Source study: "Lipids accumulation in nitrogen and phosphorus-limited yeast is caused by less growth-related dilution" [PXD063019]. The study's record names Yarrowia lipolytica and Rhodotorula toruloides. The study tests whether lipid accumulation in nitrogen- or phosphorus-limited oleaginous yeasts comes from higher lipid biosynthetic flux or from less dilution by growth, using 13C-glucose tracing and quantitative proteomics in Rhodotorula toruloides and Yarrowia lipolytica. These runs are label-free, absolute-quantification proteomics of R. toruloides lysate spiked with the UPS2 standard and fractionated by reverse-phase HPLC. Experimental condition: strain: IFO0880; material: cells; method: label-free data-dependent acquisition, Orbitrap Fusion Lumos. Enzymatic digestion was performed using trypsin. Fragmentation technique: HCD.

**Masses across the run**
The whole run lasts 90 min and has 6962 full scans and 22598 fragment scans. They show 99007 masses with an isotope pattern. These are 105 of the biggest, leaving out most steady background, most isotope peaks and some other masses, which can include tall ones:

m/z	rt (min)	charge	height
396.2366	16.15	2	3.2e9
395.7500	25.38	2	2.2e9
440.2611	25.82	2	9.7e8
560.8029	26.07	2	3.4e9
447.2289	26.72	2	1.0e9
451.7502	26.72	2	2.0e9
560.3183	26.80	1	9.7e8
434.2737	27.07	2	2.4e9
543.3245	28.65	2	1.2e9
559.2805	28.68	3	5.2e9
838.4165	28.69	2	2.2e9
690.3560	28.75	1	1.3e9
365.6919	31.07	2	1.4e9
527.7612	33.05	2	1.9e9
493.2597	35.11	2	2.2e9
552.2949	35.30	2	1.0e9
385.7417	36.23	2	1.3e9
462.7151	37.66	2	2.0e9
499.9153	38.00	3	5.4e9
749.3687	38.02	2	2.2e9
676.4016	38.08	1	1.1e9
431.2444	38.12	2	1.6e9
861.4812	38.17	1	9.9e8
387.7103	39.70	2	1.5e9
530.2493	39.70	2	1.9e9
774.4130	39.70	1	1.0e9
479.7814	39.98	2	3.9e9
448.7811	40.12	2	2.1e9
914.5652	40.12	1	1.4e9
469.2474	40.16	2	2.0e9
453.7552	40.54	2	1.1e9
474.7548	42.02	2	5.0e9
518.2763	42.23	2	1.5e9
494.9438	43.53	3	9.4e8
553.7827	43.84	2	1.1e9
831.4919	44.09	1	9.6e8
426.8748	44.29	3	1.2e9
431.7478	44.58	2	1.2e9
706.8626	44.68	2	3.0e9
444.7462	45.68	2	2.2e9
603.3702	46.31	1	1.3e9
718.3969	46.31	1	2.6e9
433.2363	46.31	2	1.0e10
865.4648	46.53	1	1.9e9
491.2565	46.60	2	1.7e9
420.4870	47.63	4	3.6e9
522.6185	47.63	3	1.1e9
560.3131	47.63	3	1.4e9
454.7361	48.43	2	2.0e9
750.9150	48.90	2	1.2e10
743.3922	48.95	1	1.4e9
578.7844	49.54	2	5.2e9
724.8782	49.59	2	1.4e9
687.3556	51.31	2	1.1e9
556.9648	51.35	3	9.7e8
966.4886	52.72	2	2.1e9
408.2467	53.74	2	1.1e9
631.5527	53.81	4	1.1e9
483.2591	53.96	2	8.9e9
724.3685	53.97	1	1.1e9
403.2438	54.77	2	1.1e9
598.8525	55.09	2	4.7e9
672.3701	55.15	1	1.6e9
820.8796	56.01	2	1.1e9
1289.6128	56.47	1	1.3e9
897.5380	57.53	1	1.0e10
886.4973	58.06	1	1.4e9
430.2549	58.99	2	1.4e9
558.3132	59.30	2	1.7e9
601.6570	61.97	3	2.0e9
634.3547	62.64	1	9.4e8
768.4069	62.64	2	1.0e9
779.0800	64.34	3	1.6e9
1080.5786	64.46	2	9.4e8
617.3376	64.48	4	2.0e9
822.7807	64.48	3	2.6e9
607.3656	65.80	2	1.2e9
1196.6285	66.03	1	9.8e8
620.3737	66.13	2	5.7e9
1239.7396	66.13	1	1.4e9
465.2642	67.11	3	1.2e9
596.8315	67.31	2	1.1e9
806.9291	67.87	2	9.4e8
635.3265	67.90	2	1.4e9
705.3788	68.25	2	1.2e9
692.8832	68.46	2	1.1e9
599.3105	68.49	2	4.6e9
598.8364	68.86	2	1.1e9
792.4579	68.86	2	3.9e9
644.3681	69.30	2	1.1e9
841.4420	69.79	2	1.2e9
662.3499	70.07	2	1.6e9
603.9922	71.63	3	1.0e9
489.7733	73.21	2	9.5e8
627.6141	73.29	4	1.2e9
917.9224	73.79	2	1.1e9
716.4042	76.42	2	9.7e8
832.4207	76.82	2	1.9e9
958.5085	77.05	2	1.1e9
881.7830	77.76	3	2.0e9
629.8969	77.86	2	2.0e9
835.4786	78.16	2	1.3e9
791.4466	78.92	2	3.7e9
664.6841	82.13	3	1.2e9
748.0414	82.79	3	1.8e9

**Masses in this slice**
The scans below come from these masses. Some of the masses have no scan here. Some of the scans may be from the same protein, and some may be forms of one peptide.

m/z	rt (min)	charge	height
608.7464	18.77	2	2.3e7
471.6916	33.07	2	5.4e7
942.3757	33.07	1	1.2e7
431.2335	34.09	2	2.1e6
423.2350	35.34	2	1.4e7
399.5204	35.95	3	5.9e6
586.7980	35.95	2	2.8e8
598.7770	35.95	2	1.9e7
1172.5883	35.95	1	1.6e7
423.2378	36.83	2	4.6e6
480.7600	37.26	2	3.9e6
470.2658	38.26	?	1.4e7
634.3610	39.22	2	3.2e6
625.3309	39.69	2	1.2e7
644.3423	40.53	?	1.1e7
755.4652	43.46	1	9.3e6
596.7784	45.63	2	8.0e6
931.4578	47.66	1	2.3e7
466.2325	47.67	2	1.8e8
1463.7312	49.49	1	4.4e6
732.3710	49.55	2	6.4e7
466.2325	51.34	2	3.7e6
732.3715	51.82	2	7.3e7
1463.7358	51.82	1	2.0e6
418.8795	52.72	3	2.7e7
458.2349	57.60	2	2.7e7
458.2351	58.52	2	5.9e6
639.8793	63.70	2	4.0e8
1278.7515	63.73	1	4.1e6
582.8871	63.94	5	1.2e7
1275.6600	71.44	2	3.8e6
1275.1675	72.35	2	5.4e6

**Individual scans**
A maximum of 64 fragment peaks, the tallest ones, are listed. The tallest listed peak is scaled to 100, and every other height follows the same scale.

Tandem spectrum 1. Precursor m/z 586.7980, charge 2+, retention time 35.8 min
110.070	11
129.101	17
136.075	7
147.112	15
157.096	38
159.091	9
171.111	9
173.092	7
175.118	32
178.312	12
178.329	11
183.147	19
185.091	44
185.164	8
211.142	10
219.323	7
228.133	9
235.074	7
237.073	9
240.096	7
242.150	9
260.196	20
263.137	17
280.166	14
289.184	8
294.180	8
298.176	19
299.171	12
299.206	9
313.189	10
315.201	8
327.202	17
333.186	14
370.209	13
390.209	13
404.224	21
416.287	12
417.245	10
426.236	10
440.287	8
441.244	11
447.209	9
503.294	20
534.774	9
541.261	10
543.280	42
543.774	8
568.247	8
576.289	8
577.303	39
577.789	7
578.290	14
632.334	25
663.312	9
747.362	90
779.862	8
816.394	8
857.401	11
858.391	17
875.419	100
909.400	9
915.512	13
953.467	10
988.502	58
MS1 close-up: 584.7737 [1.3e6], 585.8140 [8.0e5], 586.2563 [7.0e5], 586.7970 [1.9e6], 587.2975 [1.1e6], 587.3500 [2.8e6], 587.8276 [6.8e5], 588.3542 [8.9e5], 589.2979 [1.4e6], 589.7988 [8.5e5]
Call: SPLQDEVASAR
Reliability: 99%
Source protein: MICOS complex subunit (FGENESH: predicted gene_13.162, A0A0K3CTC8)
Fragment matches: a2 157.096; int(VA) 171.111; y1 175.118; int(PL-CO) 183.147; b2 185.091; int(PL) 211.142; int(LQ) 242.150; b3-H2O 280.166; b3 298.176; y3 333.186; y4 404.224; b4 426.236; y5 503.294; y10-NH3^2 534.774; b5 541.261; y10^2 543.280; prec-H2O^2 577.789; prec-NH3^2 578.290; y6 632.334; y7 747.362; y8-H2O 857.401; y8-NH3 858.391; y8 875.419; y9 988.502

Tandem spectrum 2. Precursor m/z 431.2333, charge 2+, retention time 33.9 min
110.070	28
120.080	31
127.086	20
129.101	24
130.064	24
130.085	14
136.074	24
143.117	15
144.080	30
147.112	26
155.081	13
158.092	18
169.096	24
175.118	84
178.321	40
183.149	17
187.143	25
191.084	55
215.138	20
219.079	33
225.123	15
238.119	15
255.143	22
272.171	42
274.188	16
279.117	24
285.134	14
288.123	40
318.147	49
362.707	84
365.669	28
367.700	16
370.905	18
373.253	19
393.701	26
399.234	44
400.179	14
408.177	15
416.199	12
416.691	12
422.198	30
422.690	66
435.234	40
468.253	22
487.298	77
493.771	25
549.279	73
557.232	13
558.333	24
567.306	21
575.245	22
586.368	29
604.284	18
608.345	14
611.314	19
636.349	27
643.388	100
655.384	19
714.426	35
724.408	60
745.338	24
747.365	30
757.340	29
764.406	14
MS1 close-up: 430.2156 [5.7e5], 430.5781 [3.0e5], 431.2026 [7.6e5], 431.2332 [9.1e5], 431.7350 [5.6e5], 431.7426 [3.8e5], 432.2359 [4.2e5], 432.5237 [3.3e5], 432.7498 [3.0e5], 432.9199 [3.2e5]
Call: M(+15.99)AGVNVVR
Reliability: 99%
Source protein: Pyruvate kinase (FGENESH: predicted gene_3.225, A0A0K3CAL1)
Fragment matches: b2-CH4SO 155.081; y1-NH3 158.092; y1 175.118; a2 191.084; b2 219.079; y2 274.188; y3 373.253; prec-CH4SO^2 399.234; y4 487.298; y5 586.368; y6 643.388; y7 714.426

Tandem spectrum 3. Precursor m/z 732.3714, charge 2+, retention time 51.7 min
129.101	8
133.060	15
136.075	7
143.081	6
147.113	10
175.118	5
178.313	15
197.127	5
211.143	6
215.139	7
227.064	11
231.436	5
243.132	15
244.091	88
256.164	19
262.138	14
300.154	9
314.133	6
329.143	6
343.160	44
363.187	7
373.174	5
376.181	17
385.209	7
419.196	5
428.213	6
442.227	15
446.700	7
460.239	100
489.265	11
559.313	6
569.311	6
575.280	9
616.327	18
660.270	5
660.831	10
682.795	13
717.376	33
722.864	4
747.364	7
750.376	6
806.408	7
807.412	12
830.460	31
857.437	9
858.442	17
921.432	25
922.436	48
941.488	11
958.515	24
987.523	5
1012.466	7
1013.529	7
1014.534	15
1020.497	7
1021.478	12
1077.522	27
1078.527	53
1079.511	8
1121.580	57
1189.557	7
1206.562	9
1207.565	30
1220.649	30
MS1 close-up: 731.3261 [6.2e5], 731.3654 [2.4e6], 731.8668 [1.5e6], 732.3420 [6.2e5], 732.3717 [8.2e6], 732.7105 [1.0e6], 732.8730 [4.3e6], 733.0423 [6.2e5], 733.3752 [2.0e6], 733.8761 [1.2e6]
Call: DQVYQLTGVPTDK
Reliability: 99%
Source protein: Ubiquitin carboxyl-terminal hydrolase (FGENESH: predicted gene_13.148, A0A0K3CP40)
Fragment matches: y1-H2O 129.101; Imm-Y 136.075; y1 147.113; int(VP) 197.127; int(LT) 215.139; b2-NH3 227.064; b2 244.091; y2 262.138; y6-NH3^2 300.154; int(PTD) 314.133; b3 343.160; y3 363.187; y4-H2O 442.227; y4 460.239; y5 559.313; y6 616.327; y7 717.376; b6 747.364; y8 830.460; y9-NH3 941.488; y9 958.515; y10 1121.580; y11 1220.649

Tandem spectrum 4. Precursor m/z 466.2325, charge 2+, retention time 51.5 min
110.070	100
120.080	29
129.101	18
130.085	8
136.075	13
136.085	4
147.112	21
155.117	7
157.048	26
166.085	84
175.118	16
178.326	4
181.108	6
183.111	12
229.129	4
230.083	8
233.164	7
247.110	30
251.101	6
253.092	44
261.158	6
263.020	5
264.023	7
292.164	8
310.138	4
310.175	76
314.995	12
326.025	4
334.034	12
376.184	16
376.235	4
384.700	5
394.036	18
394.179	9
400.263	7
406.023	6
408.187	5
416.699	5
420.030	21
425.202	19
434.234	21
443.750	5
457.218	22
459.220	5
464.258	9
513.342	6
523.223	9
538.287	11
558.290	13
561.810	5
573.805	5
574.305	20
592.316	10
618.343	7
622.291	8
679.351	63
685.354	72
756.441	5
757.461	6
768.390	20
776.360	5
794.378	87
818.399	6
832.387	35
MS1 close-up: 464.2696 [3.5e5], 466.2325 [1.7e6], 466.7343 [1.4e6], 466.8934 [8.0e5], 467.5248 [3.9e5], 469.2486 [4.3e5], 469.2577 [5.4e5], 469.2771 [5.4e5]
Call: VM(+15.99)FIDYK
Reliability: 99%
Source protein: Pyruvate kinase (FGENESH: predicted gene_3.225, A0A0K3CAL1)
Fragment matches: Imm-F 120.080; y1-H2O 129.101; y1-NH3 130.085; Imm-Y 136.075; y1 147.112; b2-CH4SO 183.111; b2 247.110; y2-H2O 292.164; y2 310.175; int(FID) 376.184; y6-CH4SO^2 384.700; b3 394.179; y6-NH3^2 408.187; y6^2 416.699; y3 425.202; prec-CH4SO^2 434.234; int(M(+15.99)FID) 523.223; y4 538.287; b5-CH4SO 558.290; b5 622.291; y5 685.354; y6-CH4SO 768.390; y6 832.387

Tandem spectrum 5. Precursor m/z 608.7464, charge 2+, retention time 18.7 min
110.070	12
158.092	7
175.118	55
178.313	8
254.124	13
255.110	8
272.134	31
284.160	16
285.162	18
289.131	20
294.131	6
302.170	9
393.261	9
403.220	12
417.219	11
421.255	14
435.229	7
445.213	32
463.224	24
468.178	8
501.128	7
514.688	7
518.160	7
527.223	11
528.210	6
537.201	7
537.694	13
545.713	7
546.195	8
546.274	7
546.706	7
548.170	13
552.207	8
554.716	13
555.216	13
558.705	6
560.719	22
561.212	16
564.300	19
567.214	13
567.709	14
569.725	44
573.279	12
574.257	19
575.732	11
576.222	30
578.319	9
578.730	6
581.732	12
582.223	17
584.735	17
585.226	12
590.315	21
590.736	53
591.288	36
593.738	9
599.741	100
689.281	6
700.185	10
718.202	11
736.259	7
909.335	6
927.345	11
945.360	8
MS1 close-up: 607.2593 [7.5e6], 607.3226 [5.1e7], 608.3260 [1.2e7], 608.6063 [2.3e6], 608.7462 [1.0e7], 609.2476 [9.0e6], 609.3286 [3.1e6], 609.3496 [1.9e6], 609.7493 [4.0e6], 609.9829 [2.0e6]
Call: unidentified

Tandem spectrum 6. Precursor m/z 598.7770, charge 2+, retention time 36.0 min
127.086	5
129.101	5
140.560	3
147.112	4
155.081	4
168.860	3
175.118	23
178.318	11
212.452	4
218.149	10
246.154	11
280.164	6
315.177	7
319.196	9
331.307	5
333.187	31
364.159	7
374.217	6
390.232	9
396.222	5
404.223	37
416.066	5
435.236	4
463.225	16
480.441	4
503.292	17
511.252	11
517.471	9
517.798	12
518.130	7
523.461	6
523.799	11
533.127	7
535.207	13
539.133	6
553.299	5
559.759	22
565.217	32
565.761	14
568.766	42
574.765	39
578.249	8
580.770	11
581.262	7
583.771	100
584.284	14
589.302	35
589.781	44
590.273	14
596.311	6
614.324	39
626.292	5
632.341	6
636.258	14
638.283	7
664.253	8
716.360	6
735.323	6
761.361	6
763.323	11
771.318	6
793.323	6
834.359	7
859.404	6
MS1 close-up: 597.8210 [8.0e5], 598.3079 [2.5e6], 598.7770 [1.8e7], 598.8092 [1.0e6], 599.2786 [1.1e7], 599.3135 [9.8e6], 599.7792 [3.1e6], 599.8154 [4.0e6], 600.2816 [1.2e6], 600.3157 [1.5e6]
Compared with scan 1, this peptide measures about 23.96 Da heavier. Recurring here: scan 1's y1, y3, y4, y5 and y6. Shifted by that mass: scan 1's b5 to 565.217, y7 to 771.318.
Call: SPLQDEVASAR plus an aluminium ion in place of three protons (+23.958 Da), site not determined
Reliability: 90%
Source protein: MICOS complex subunit (FGENESH: predicted gene_13.162, A0A0K3CTC8)
Fragment matches: y1 175.118; y2 246.154; b3-H2O 280.164; y3-H2O 315.177; y3 333.187; y4 404.223; y5 503.292; b5 565.217; y6-H2O 614.324; y6 632.341; y7 771.318; b7 793.323

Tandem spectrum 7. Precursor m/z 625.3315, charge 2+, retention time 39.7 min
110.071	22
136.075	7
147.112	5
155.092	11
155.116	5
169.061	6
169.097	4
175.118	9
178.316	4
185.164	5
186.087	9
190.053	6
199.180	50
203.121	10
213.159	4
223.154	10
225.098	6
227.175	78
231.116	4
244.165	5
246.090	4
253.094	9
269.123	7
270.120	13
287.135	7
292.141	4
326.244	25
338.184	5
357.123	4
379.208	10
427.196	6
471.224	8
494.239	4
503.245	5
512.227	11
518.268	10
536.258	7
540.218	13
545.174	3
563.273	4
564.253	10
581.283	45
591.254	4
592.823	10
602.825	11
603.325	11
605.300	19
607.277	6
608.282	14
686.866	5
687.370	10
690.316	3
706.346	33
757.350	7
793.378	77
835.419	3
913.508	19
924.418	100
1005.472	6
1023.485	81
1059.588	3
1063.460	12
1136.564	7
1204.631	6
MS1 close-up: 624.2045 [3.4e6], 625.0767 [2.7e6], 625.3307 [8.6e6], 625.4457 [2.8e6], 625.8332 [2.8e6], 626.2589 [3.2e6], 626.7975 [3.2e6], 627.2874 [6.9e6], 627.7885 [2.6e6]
Call: ILVMSTSGNTAR
Reliability: 99%
Source protein: Pyruvate kinase (FGENESH: predicted gene_3.225, A0A0K3CAL1)
Fragment matches: y1 175.118; int(LV-CO) 185.164; a2 199.180; int(VM-CO) 203.121; int(LV) 213.159; b2 227.175; int(VM) 231.116; int(NTA-H2O) 269.123; int(NTA) 287.135; b3 326.244; y10-H2O^2 503.245; y5 518.268; y6 605.300; y7 706.346; y8 793.378; y9 924.418; y10-H2O 1005.472; y10 1023.485; y11 1136.564

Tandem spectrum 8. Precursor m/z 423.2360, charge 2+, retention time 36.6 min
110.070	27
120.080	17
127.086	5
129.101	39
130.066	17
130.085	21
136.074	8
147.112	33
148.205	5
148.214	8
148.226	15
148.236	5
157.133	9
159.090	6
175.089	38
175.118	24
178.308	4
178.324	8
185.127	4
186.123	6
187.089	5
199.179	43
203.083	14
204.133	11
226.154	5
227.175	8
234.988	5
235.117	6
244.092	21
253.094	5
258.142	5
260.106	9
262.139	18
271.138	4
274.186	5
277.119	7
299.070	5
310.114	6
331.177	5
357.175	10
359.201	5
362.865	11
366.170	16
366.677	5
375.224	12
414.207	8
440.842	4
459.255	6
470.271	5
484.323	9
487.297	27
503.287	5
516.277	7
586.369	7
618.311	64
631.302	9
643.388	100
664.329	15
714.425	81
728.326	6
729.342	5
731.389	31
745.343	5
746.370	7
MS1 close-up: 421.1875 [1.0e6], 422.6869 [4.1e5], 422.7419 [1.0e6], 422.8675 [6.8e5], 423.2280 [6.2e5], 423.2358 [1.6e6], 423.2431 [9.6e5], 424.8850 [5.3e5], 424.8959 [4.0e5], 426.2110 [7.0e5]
Against scan 2, the neutral mass is about 15.99 Da lighter. Recurring here: scan 2's y1, y2, y4, y5, y6 and y7. Shifted by that mass: scan 2's b2 to 203.083.
Call: MAGVNVVR
Reliability: 99%
Source protein: Pyruvate kinase (FGENESH: predicted gene_3.225, A0A0K3CAL1)
Fragment matches: a2 175.089; y1 175.118; b2 203.083; b3 260.106; int(GVN) 271.138; y2 274.186; y4-NH3 470.271; y4 487.297; y5 586.369; y6 643.388; y7 714.425

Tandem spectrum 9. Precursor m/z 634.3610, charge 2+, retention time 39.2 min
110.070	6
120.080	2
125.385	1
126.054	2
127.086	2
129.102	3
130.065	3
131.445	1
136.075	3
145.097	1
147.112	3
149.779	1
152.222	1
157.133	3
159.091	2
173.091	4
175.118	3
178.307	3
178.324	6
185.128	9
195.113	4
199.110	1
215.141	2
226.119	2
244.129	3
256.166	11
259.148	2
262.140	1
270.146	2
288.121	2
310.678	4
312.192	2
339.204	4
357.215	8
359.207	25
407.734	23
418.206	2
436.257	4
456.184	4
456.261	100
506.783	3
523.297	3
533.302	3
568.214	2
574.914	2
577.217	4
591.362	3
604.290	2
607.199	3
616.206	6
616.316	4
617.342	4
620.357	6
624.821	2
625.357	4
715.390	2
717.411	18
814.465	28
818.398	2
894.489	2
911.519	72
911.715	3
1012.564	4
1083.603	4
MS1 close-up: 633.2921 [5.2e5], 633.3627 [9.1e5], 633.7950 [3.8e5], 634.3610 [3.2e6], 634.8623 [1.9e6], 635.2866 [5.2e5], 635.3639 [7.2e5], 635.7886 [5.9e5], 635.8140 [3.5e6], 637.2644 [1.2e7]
Call: IAATPPPPPGPPR
Reliability: 99%
Source protein: Cell wall surface anchor family protein (AAT19DRAFT_12131, A0A2T0AFE8)
Fragment matches: int(AT-CO) 145.097; a2 157.133; int(AT) 173.091; y1 175.118; b2 185.128; int(PP) 195.113; int(TP) 199.110; int(AAT-H2O) 226.119; int(AAT) 244.129; b3 256.166; int(ATP) 270.146; y6^2 310.678; b4-H2O 339.204; b4 357.215; y7^2 359.207; y8^2 407.734; b5-H2O 436.257; y9^2 456.261; y10^2 506.783; y5 523.297; b6-H2O 533.302; y6 620.357; prec-H2O^2 625.357; y7 717.411; y8 814.465; y9-NH3 894.489; y9 911.519; y10 1012.564; y11 1083.603

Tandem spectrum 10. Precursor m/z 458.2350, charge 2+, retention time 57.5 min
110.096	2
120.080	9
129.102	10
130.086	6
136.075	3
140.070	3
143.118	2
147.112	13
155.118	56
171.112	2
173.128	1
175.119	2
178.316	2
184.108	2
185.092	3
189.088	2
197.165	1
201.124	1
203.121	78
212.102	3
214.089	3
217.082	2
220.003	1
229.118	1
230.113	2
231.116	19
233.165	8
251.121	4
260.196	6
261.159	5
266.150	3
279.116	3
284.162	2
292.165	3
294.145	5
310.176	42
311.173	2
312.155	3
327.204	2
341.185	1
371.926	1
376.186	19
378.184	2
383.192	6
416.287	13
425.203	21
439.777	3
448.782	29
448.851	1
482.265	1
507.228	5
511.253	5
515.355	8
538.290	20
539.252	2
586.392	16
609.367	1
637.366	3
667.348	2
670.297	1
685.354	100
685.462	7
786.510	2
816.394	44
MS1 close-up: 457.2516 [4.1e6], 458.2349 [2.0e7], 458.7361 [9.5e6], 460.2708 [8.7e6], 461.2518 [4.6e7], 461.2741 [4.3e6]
Against scan 4, the neutral mass is about 16.00 Da lighter. Recurring here: scan 4's y1, y2, y3, y4 and y5. Shifted by that mass: scan 4's b2 to 231.116, b3 to 378.184, y6 to 816.394.
Call: VMFIDYK
Reliability: 99%
Source protein: Pyruvate kinase (FGENESH: predicted gene_3.225, A0A0K3CAL1)
Fragment matches: Imm-F 120.080; y1-H2O 129.102; y1-NH3 130.086; Imm-Y 136.075; y1 147.112; int(ID-CO) 201.124; a2 203.121; int(ID) 229.118; b2 231.116; int(FI-CO) 233.165; int(MF-CO) 251.121; int(FI) 261.159; int(MF) 279.116; y2-H2O 292.165; y2 310.176; int(FID) 376.186; b3 378.184; y3 425.203; int(MFID) 507.228; y4 538.290; int(FIDY) 539.252; y5-H2O 667.348; y5 685.354; y6 816.394

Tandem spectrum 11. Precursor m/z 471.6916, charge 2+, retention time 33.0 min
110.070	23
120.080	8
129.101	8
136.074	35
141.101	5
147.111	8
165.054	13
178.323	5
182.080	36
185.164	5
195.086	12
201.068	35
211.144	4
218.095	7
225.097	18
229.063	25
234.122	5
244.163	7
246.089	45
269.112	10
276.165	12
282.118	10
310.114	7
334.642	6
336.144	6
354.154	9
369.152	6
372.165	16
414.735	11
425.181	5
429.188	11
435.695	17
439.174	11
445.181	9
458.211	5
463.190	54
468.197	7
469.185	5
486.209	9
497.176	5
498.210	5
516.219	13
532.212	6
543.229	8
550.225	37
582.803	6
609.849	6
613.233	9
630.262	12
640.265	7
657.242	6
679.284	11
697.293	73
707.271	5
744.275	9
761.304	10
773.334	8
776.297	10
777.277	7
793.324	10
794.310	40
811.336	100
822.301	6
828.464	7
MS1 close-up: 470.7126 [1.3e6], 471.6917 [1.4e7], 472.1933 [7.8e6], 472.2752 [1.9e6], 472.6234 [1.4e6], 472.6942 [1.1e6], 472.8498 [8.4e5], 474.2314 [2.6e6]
Call: MNFSHGSY
Reliability: 99%
Source protein: Pyruvate kinase (FGENESH: predicted gene_3.225, A0A0K3CAL1)
Fragment matches: Imm-H 110.070; Imm-F 120.080; Imm-Y 136.074; y1 182.080; int(HG) 195.086; a2 218.095; int(SH) 225.097; b2-NH3 229.063; b2 246.089; y2 269.112; int(SHG) 282.118; int(FSH-H2O) 354.154; int(SHGS) 369.152; int(FSH) 372.165; int(FSHG) 429.188; y4-H2O 445.181; y4 463.190; int(NFSH) 486.209; y5-H2O 532.212; y5 550.225; b6-NH3 657.242; y6-H2O 679.284; y6 697.293; b7-NH3 744.275; b7 761.304; y7-H2O 793.324; y7-NH3 794.310; y7 811.336

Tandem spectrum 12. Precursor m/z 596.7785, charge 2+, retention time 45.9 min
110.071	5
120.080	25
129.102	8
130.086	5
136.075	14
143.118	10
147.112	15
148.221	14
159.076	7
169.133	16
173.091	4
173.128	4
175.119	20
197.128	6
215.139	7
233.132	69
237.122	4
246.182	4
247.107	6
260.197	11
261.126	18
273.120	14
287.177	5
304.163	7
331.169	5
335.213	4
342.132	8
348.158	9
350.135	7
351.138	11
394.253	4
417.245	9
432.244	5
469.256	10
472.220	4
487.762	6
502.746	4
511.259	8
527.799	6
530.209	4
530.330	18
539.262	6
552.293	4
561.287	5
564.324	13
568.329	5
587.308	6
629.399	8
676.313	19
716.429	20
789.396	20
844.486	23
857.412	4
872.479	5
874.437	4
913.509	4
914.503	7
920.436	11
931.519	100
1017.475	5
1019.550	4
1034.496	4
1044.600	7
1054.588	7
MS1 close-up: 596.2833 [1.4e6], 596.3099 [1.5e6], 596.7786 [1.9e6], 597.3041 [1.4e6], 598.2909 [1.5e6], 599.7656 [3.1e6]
Call: TGNMLN(+0.98)DADIK
Reliability: 99%
Source protein: Pyruvate kinase (FGENESH: predicted gene_3.225, A0A0K3CAL1)
Fragment matches: y1-H2O 129.102; y1-NH3 130.086; y1 147.112; b2 159.076; y2 260.197; b3 273.120; y5 561.287; y6 676.313; y7 789.396; y8 920.436

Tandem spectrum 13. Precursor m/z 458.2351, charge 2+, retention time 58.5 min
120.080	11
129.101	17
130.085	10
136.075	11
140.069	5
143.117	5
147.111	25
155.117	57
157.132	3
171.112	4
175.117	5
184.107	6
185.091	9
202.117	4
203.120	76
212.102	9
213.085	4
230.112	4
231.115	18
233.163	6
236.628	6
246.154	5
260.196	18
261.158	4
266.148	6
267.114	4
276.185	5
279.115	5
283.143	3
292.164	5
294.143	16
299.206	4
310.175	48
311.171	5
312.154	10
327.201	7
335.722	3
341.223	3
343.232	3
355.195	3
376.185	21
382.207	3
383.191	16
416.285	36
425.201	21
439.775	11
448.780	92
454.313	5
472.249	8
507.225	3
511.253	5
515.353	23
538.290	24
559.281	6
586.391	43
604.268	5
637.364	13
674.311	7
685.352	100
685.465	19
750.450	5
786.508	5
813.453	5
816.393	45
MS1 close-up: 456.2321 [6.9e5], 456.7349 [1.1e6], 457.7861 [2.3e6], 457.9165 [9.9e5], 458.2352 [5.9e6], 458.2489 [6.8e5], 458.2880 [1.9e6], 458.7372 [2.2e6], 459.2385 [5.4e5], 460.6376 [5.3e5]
Same precursor as scan 10. The peaks in common include that scan's b2, y1, y2, y3, y4, y5 and y6.
Call: VMFIDYK
Reliability: 99%
Source protein: Pyruvate kinase (FGENESH: predicted gene_3.225, A0A0K3CAL1)
Fragment matches: Imm-F 120.080; y1-H2O 129.101; y1-NH3 130.085; Imm-Y 136.075; y1 147.111; a2 203.120; b2 231.115; y2-H2O 292.164; y2 310.175; int(FID) 376.185; y3 425.201; int(MFID) 507.225; y4 538.290; y5 685.352; y6 816.393

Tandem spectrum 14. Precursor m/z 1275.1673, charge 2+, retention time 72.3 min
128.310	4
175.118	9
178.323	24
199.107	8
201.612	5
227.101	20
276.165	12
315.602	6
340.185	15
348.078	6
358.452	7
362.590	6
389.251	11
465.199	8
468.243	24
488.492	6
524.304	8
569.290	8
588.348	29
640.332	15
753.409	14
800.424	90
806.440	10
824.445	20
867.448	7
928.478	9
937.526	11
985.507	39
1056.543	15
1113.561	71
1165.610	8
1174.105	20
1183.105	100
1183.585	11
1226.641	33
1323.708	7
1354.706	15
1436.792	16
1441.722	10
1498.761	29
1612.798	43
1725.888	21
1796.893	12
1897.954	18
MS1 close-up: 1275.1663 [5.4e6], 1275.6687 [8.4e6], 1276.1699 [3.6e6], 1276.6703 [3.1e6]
Call: AIPELQTALNGSQLGAGQPDAQLTR
Reliability: 99%
Source protein: Ubiquitin carboxyl-terminal hydrolase (FGENESH: predicted gene_13.148, A0A0K3CP40)
Fragment matches: y1 175.118; int(PE-CO) 199.107; int(PE) 227.101; y2 276.165; int(IPE) 340.185; y3 389.251; int(PELQ) 468.243; b5 524.304; int(PELQT) 569.290; y5 588.348; int(PELQTA) 640.332; b7 753.409; y7 800.424; b8-H2O 806.440; b8 824.445; y8 928.478; b9 937.526; y9 985.507; y10 1056.543; y11 1113.561; y23-H2O^2 1174.105; y23^2 1183.105; y12 1226.641; b13 1323.708; y13 1354.706; b14 1436.792; y14 1441.722; y15 1498.761; y16 1612.798; y17 1725.888; y18 1796.893; y19 1897.954

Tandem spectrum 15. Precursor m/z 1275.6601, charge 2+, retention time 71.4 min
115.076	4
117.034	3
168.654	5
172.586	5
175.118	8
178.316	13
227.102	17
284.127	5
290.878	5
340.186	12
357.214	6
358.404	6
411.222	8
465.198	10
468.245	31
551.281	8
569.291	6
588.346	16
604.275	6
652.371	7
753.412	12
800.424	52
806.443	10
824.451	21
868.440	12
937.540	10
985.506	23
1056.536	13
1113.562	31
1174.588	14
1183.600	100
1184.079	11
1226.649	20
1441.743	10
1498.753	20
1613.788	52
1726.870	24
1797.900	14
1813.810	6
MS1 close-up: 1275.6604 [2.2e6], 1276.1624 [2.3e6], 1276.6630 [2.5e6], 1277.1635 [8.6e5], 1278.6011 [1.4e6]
Compared with scan 14, this peptide measures about 0.99 Da heavier. Recurring here: scan 14's y5, y7, y9, y10, y11, y12, y14 and y15. Moved by the same mass, divided by the ion's charge: scan 14's y16 to 1613.788, y17 to 1726.870, y18 to 1797.900, y23^2 to 1183.600.
Call: AIPELQTALN(+0.98)GSQLGAGQPDAQLTR
Reliability: 99%
Source protein: Ubiquitin carboxyl-terminal hydrolase (FGENESH: predicted gene_13.148, A0A0K3CP40)
Fragment matches: y1 175.118; int(PE) 227.102; int(IPE) 340.186; b4 411.222; int(PELQ) 468.245; int(PELQT) 569.291; y5 588.346; b6 652.371; b7 753.412; y7 800.424; b8-H2O 806.443; b8 824.451; b9 937.540; y9 985.506; y10 1056.536; y11 1113.562; y23-H2O^2 1174.588; y23^2 1183.600; y12 1226.649; y14 1441.743; y15 1498.753; y16 1613.788; y17 1726.870; y18 1797.900

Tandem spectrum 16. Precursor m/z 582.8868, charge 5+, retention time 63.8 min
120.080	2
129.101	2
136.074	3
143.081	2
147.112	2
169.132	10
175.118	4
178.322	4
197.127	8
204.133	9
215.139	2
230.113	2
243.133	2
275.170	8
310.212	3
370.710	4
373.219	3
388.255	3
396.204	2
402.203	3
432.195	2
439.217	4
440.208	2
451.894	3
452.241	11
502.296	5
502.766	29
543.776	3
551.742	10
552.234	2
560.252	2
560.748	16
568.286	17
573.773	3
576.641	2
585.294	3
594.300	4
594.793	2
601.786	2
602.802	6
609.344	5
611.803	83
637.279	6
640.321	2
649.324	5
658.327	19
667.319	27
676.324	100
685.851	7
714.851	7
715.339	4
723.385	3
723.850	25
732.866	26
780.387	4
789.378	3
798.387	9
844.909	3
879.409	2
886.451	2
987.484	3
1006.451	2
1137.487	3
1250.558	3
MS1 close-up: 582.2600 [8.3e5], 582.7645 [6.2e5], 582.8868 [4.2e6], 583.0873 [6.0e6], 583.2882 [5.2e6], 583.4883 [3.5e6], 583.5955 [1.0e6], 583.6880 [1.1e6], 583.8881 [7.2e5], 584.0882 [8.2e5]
Call: CNLAGKP(+15.99)VICATQMLESMTYNPRPTR
Reliability: 90%
Source protein: Pyruvate kinase (FGENESH: predicted gene_3.225, A0A0K3CAL1)
Fragment matches: Imm-Y 136.074; y1 175.118; int(LE-CO) 215.139; int(TQ) 230.113; int(LE) 243.133; y6^2 370.710; y3 373.219; y7^2 452.241; y8^2 502.766; b11^2 543.776; y9^2 568.286; b12-H2O^2 585.294; b12^2 594.300; y10-H2O^2 602.802; y5-NH3 609.344; y10^2 611.803; b13-H2O^2 649.324; b13^2 658.327; y11-H2O^2 667.319; y11^2 676.324; b14-NH3^2 715.339; y6-NH3 723.385; b14^2 723.850; y12^2 732.866; b15^2 780.387; y13-H2O^2 789.378; y13^2 798.387; b16^2 844.909; y7-NH3 886.451

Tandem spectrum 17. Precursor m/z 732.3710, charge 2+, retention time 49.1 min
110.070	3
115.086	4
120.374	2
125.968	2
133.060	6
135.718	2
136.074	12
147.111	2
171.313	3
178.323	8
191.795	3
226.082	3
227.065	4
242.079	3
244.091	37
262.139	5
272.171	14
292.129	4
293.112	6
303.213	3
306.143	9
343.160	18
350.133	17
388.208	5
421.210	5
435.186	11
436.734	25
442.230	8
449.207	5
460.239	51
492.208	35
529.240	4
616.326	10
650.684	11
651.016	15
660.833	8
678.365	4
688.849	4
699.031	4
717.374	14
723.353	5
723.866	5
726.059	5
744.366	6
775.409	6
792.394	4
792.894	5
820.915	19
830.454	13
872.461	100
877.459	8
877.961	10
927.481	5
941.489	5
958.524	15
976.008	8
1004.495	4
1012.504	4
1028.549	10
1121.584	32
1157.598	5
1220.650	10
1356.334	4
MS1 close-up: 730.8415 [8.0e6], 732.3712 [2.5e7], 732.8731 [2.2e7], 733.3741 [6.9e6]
Same precursor as scan 3, but 3 min earlier. The peaks in common include scan 3's y2, y4, y6, y7, y8, y9, y10 and y11.
Call: DQVYQLTGVPTDK
Reliability: 99%
Source protein: Ubiquitin carboxyl-terminal hydrolase (FGENESH: predicted gene_13.148, A0A0K3CP40)
Fragment matches: Imm-Y 136.074; y1 147.111; b2-H2O 226.082; b2-NH3 227.065; b2 244.091; y2 262.139; b3 343.160; y4-H2O 442.230; y4 460.239; y6 616.326; y7 717.374; prec-H2O^2 723.353; prec-NH3^2 723.866; y8 830.454; y9-NH3 941.489; y9 958.524; b9 1004.495; y10 1121.584; y11 1220.650

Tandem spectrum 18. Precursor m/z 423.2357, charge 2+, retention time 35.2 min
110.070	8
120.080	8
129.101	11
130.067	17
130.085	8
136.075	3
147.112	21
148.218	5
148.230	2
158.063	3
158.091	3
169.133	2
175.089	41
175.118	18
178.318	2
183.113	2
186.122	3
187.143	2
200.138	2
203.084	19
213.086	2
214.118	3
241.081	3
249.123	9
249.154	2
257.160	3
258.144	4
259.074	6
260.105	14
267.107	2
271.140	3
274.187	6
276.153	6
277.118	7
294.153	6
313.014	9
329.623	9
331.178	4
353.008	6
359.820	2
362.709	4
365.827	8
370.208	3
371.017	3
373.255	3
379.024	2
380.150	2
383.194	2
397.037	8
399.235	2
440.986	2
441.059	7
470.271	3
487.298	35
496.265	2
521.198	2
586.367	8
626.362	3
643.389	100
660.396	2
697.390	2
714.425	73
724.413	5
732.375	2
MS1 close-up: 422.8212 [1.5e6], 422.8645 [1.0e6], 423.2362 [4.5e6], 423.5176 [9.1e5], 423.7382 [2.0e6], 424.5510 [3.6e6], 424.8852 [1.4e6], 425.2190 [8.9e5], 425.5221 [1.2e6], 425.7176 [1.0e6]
Same precursor as scan 8. Recurring here: scan 8's b2, b3, y1, y2, y4, y5, y6 and y7.
Call: MAGVNVVR
Reliability: 99%
Source protein: Pyruvate kinase (FGENESH: predicted gene_3.225, A0A0K3CAL1)
Fragment matches: y1-NH3 158.091; a2 175.089; y1 175.118; int(VN-CO) 186.122; b2 203.084; int(VN) 214.118; y2-NH3 257.160; b3 260.105; int(GVN) 271.140; y2 274.187; int(GVNV) 370.208; y3 373.255; y4-NH3 470.271; y4 487.298; y5 586.367; y6-NH3 626.362; y6 643.389; y7-NH3 697.390; y7 714.425

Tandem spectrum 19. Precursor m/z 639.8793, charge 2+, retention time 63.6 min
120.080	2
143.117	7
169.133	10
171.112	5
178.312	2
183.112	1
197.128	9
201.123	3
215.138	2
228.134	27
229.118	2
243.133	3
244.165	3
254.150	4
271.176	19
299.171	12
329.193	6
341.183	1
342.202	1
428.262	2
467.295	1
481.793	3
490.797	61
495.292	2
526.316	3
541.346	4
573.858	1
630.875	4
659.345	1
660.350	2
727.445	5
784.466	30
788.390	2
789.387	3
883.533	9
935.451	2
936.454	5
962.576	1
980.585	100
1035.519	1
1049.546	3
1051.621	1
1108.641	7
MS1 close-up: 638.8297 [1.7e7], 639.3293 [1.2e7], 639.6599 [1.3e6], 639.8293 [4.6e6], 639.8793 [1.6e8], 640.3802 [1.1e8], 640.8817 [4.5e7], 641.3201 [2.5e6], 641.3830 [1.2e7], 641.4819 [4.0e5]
Call: GLGAPVGSVLVGPR
Reliability: 99%
Source protein: FGENESH: predicted gene_8.424 protein (FGENESH: predicted gene_8.424, A0A0K3CIB7)
Fragment matches: a2 143.117; int(PV-CO) 169.133; b2 171.112; int(PV) 197.128; b3 228.134; int(PVG) 254.150; a4 271.176; b4 299.171; y3 329.193; int(PVGS) 341.183; y4 428.262; a6 467.295; y10-H2O^2 481.793; y10^2 490.797; b6 495.292; y11^2 526.316; y5 541.346; prec-H2O^2 630.875; y7 727.445; y8 784.466; y9 883.533; y10-H2O 962.576; y10 980.585; y11 1051.621; y12 1108.641
Probably co-isolated: EVLFELNGEAR (2+, m/z 638.83): b2 229.118; b3 342.202; y6 659.345; y7 788.390; y8 935.451

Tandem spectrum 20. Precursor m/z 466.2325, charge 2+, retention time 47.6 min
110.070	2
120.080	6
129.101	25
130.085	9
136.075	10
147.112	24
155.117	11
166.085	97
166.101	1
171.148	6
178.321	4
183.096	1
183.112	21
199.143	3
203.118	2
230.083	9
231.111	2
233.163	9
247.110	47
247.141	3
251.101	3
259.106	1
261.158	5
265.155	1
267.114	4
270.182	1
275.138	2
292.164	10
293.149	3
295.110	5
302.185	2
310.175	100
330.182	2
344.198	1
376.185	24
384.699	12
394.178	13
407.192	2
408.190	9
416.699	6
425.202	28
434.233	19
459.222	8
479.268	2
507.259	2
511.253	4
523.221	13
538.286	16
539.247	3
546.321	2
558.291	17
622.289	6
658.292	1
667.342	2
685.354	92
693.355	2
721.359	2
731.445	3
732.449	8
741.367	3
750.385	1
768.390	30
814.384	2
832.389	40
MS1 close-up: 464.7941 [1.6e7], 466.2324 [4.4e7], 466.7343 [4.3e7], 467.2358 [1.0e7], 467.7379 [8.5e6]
The same precursor as scan 4, but 4 min earlier. The peaks in common include that scan's b5, y1, y2, y3, y4, y5, y6 and y6^2.
Call: VM(+15.99)FIDYK
Reliability: 99%
Source protein: Pyruvate kinase (FGENESH: predicted gene_3.225, A0A0K3CAL1)
Fragment matches: Imm-F 120.080; y1-H2O 129.101; y1-NH3 130.085; Imm-Y 136.075; y1 147.112; b2-CH4SO 183.112; int(FI-CO) 233.163; b2 247.110; int(FI) 261.158; int(M(+15.99)F-CO) 267.114; y2-H2O 292.164; y2-NH3 293.149; int(M(+15.99)F) 295.110; y2 310.175; b3-CH4SO 330.182; int(FID) 376.185; y6-CH4SO^2 384.699; b3 394.178; y3-H2O 407.192; y6^2 416.699; y3 425.202; prec-CH4SO^2 434.233; a4 479.268; b4 507.259; int(M(+15.99)FID) 523.221; y4 538.286; int(FIDY) 539.247; b5-CH4SO 558.291; b5 622.289; y5-H2O 667.342; y5 685.354; y6-CH4SO 768.390; y6-H2O 814.384; y6 832.389

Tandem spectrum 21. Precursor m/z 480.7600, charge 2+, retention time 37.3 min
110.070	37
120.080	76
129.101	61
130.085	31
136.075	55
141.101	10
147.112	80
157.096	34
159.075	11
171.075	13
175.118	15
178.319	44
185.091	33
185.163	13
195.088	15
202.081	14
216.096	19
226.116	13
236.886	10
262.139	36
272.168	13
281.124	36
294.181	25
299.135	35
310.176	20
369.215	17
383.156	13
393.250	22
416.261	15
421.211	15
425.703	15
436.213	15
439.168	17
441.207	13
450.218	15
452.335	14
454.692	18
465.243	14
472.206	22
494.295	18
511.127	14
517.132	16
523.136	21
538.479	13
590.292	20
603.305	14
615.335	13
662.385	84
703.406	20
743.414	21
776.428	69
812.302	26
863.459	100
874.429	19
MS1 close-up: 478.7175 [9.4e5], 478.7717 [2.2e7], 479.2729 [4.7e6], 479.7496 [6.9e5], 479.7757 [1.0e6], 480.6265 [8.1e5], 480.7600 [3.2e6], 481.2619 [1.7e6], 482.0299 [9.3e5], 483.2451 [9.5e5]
Call: PSNPATVFK
Reliability: 99%
Source protein: Ubiquitin carboxyl-terminal hydrolase (FGENESH: predicted gene_13.148, A0A0K3CP40)
Fragment matches: Imm-F 120.080; y1-H2O 129.101; y1-NH3 130.085; y1 147.112; a2 157.096; b2 185.091; int(SN) 202.081; b3-H2O 281.124; y2 294.181; b3 299.135; int(PATV) 369.215; y3 393.250; y4 494.295; y6 662.385; y7 776.428; y8 863.459

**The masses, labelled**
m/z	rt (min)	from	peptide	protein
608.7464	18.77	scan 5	unknown	-
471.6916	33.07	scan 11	MNFSHGSY	Pyruvate kinase (A0A0K3CAL1)
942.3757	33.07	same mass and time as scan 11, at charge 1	MNFSHGSY	Pyruvate kinase (A0A0K3CAL1)
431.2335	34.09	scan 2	M(+15.99)AGVNVVR	Pyruvate kinase (A0A0K3CAL1)
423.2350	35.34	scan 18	MAGVNVVR	Pyruvate kinase (A0A0K3CAL1)
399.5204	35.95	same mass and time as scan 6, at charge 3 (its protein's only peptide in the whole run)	SPLQDEVASAR with an aluminium ion in place of three protons (+23.958 Da) (unlocalised)	MICOS complex subunit (A0A0K3CTC8) (rests on one peptide)
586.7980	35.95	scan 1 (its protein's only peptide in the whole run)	SPLQDEVASAR	MICOS complex subunit (A0A0K3CTC8) (rests on one peptide)
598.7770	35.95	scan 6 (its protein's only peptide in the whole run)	SPLQDEVASAR, carrying an aluminium ion in place of three protons (+23.958 Da) at an undetermined site	MICOS complex subunit (A0A0K3CTC8) (rests on one peptide)
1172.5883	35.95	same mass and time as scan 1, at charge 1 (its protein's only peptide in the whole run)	SPLQDEVASAR	MICOS complex subunit (A0A0K3CTC8) (rests on one peptide)
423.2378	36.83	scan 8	MAGVNVVR	Pyruvate kinase (A0A0K3CAL1)
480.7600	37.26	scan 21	PSNPATVFK	Ubiquitin carboxyl-terminal hydrolase (A0A0K3CP40)
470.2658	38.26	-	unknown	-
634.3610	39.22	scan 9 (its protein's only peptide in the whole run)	IAATPPPPPGPPR	Cell wall surface anchor family protein (A0A2T0AFE8) (rests on one peptide)
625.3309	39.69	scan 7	ILVMSTSGNTAR	Pyruvate kinase (A0A0K3CAL1)
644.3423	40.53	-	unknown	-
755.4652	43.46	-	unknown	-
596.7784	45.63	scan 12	TGNMLN(+0.98)DADIK	Pyruvate kinase (A0A0K3CAL1)
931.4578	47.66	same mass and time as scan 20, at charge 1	VM(+15.99)FIDYK	Pyruvate kinase (A0A0K3CAL1)
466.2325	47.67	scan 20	VM(+15.99)FIDYK	Pyruvate kinase (A0A0K3CAL1)
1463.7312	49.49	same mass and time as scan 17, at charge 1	DQVYQLTGVPTDK	Ubiquitin carboxyl-terminal hydrolase (A0A0K3CP40)
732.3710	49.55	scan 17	DQVYQLTGVPTDK	Ubiquitin carboxyl-terminal hydrolase (A0A0K3CP40)
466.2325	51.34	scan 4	VM(+15.99)FIDYK	Pyruvate kinase (A0A0K3CAL1)
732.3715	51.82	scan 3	DQVYQLTGVPTDK	Ubiquitin carboxyl-terminal hydrolase (A0A0K3CP40)
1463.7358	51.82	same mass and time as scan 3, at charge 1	DQVYQLTGVPTDK	Ubiquitin carboxyl-terminal hydrolase (A0A0K3CP40)
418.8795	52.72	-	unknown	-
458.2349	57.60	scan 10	VMFIDYK	Pyruvate kinase (A0A0K3CAL1)
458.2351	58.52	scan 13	VMFIDYK	Pyruvate kinase (A0A0K3CAL1)
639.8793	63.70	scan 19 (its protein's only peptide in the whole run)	GLGAPVGSVLVGPR	FGENESH: predicted gene_8.424 protein (A0A0K3CIB7) (rests on one peptide)
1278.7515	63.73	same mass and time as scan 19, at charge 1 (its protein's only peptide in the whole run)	GLGAPVGSVLVGPR	FGENESH: predicted gene_8.424 protein (A0A0K3CIB7) (rests on one peptide)
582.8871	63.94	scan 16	CNLAGKP(+15.99)VICATQMLESMTYNPRPTR	Pyruvate kinase (A0A0K3CAL1)
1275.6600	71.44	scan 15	AIPELQTALN(+0.98)GSQLGAGQPDAQLTR	Ubiquitin carboxyl-terminal hydrolase (A0A0K3CP40)
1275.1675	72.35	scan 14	AIPELQTALNGSQLGAGQPDAQLTR	Ubiquitin carboxyl-terminal hydrolase (A0A0K3CP40)

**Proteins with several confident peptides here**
- Scans 2, 4, 7, 8, 10, 11, 12, 13, 16, 18 and 20: 6 peptides of Pyruvate kinase (FGENESH: predicted gene_3.225, A0A0K3CAL1). These scans cover residues 56-71, 106-116, 139-145, 300-325 and 411-422 of its 529 residues.
- Scans 3, 14, 15, 17 and 21: 3 peptides of Ubiquitin carboxyl-terminal hydrolase (FGENESH: predicted gene_13.148, A0A0K3CP40). These scans cover residues 22-43 and 126-150 of its 533 residues.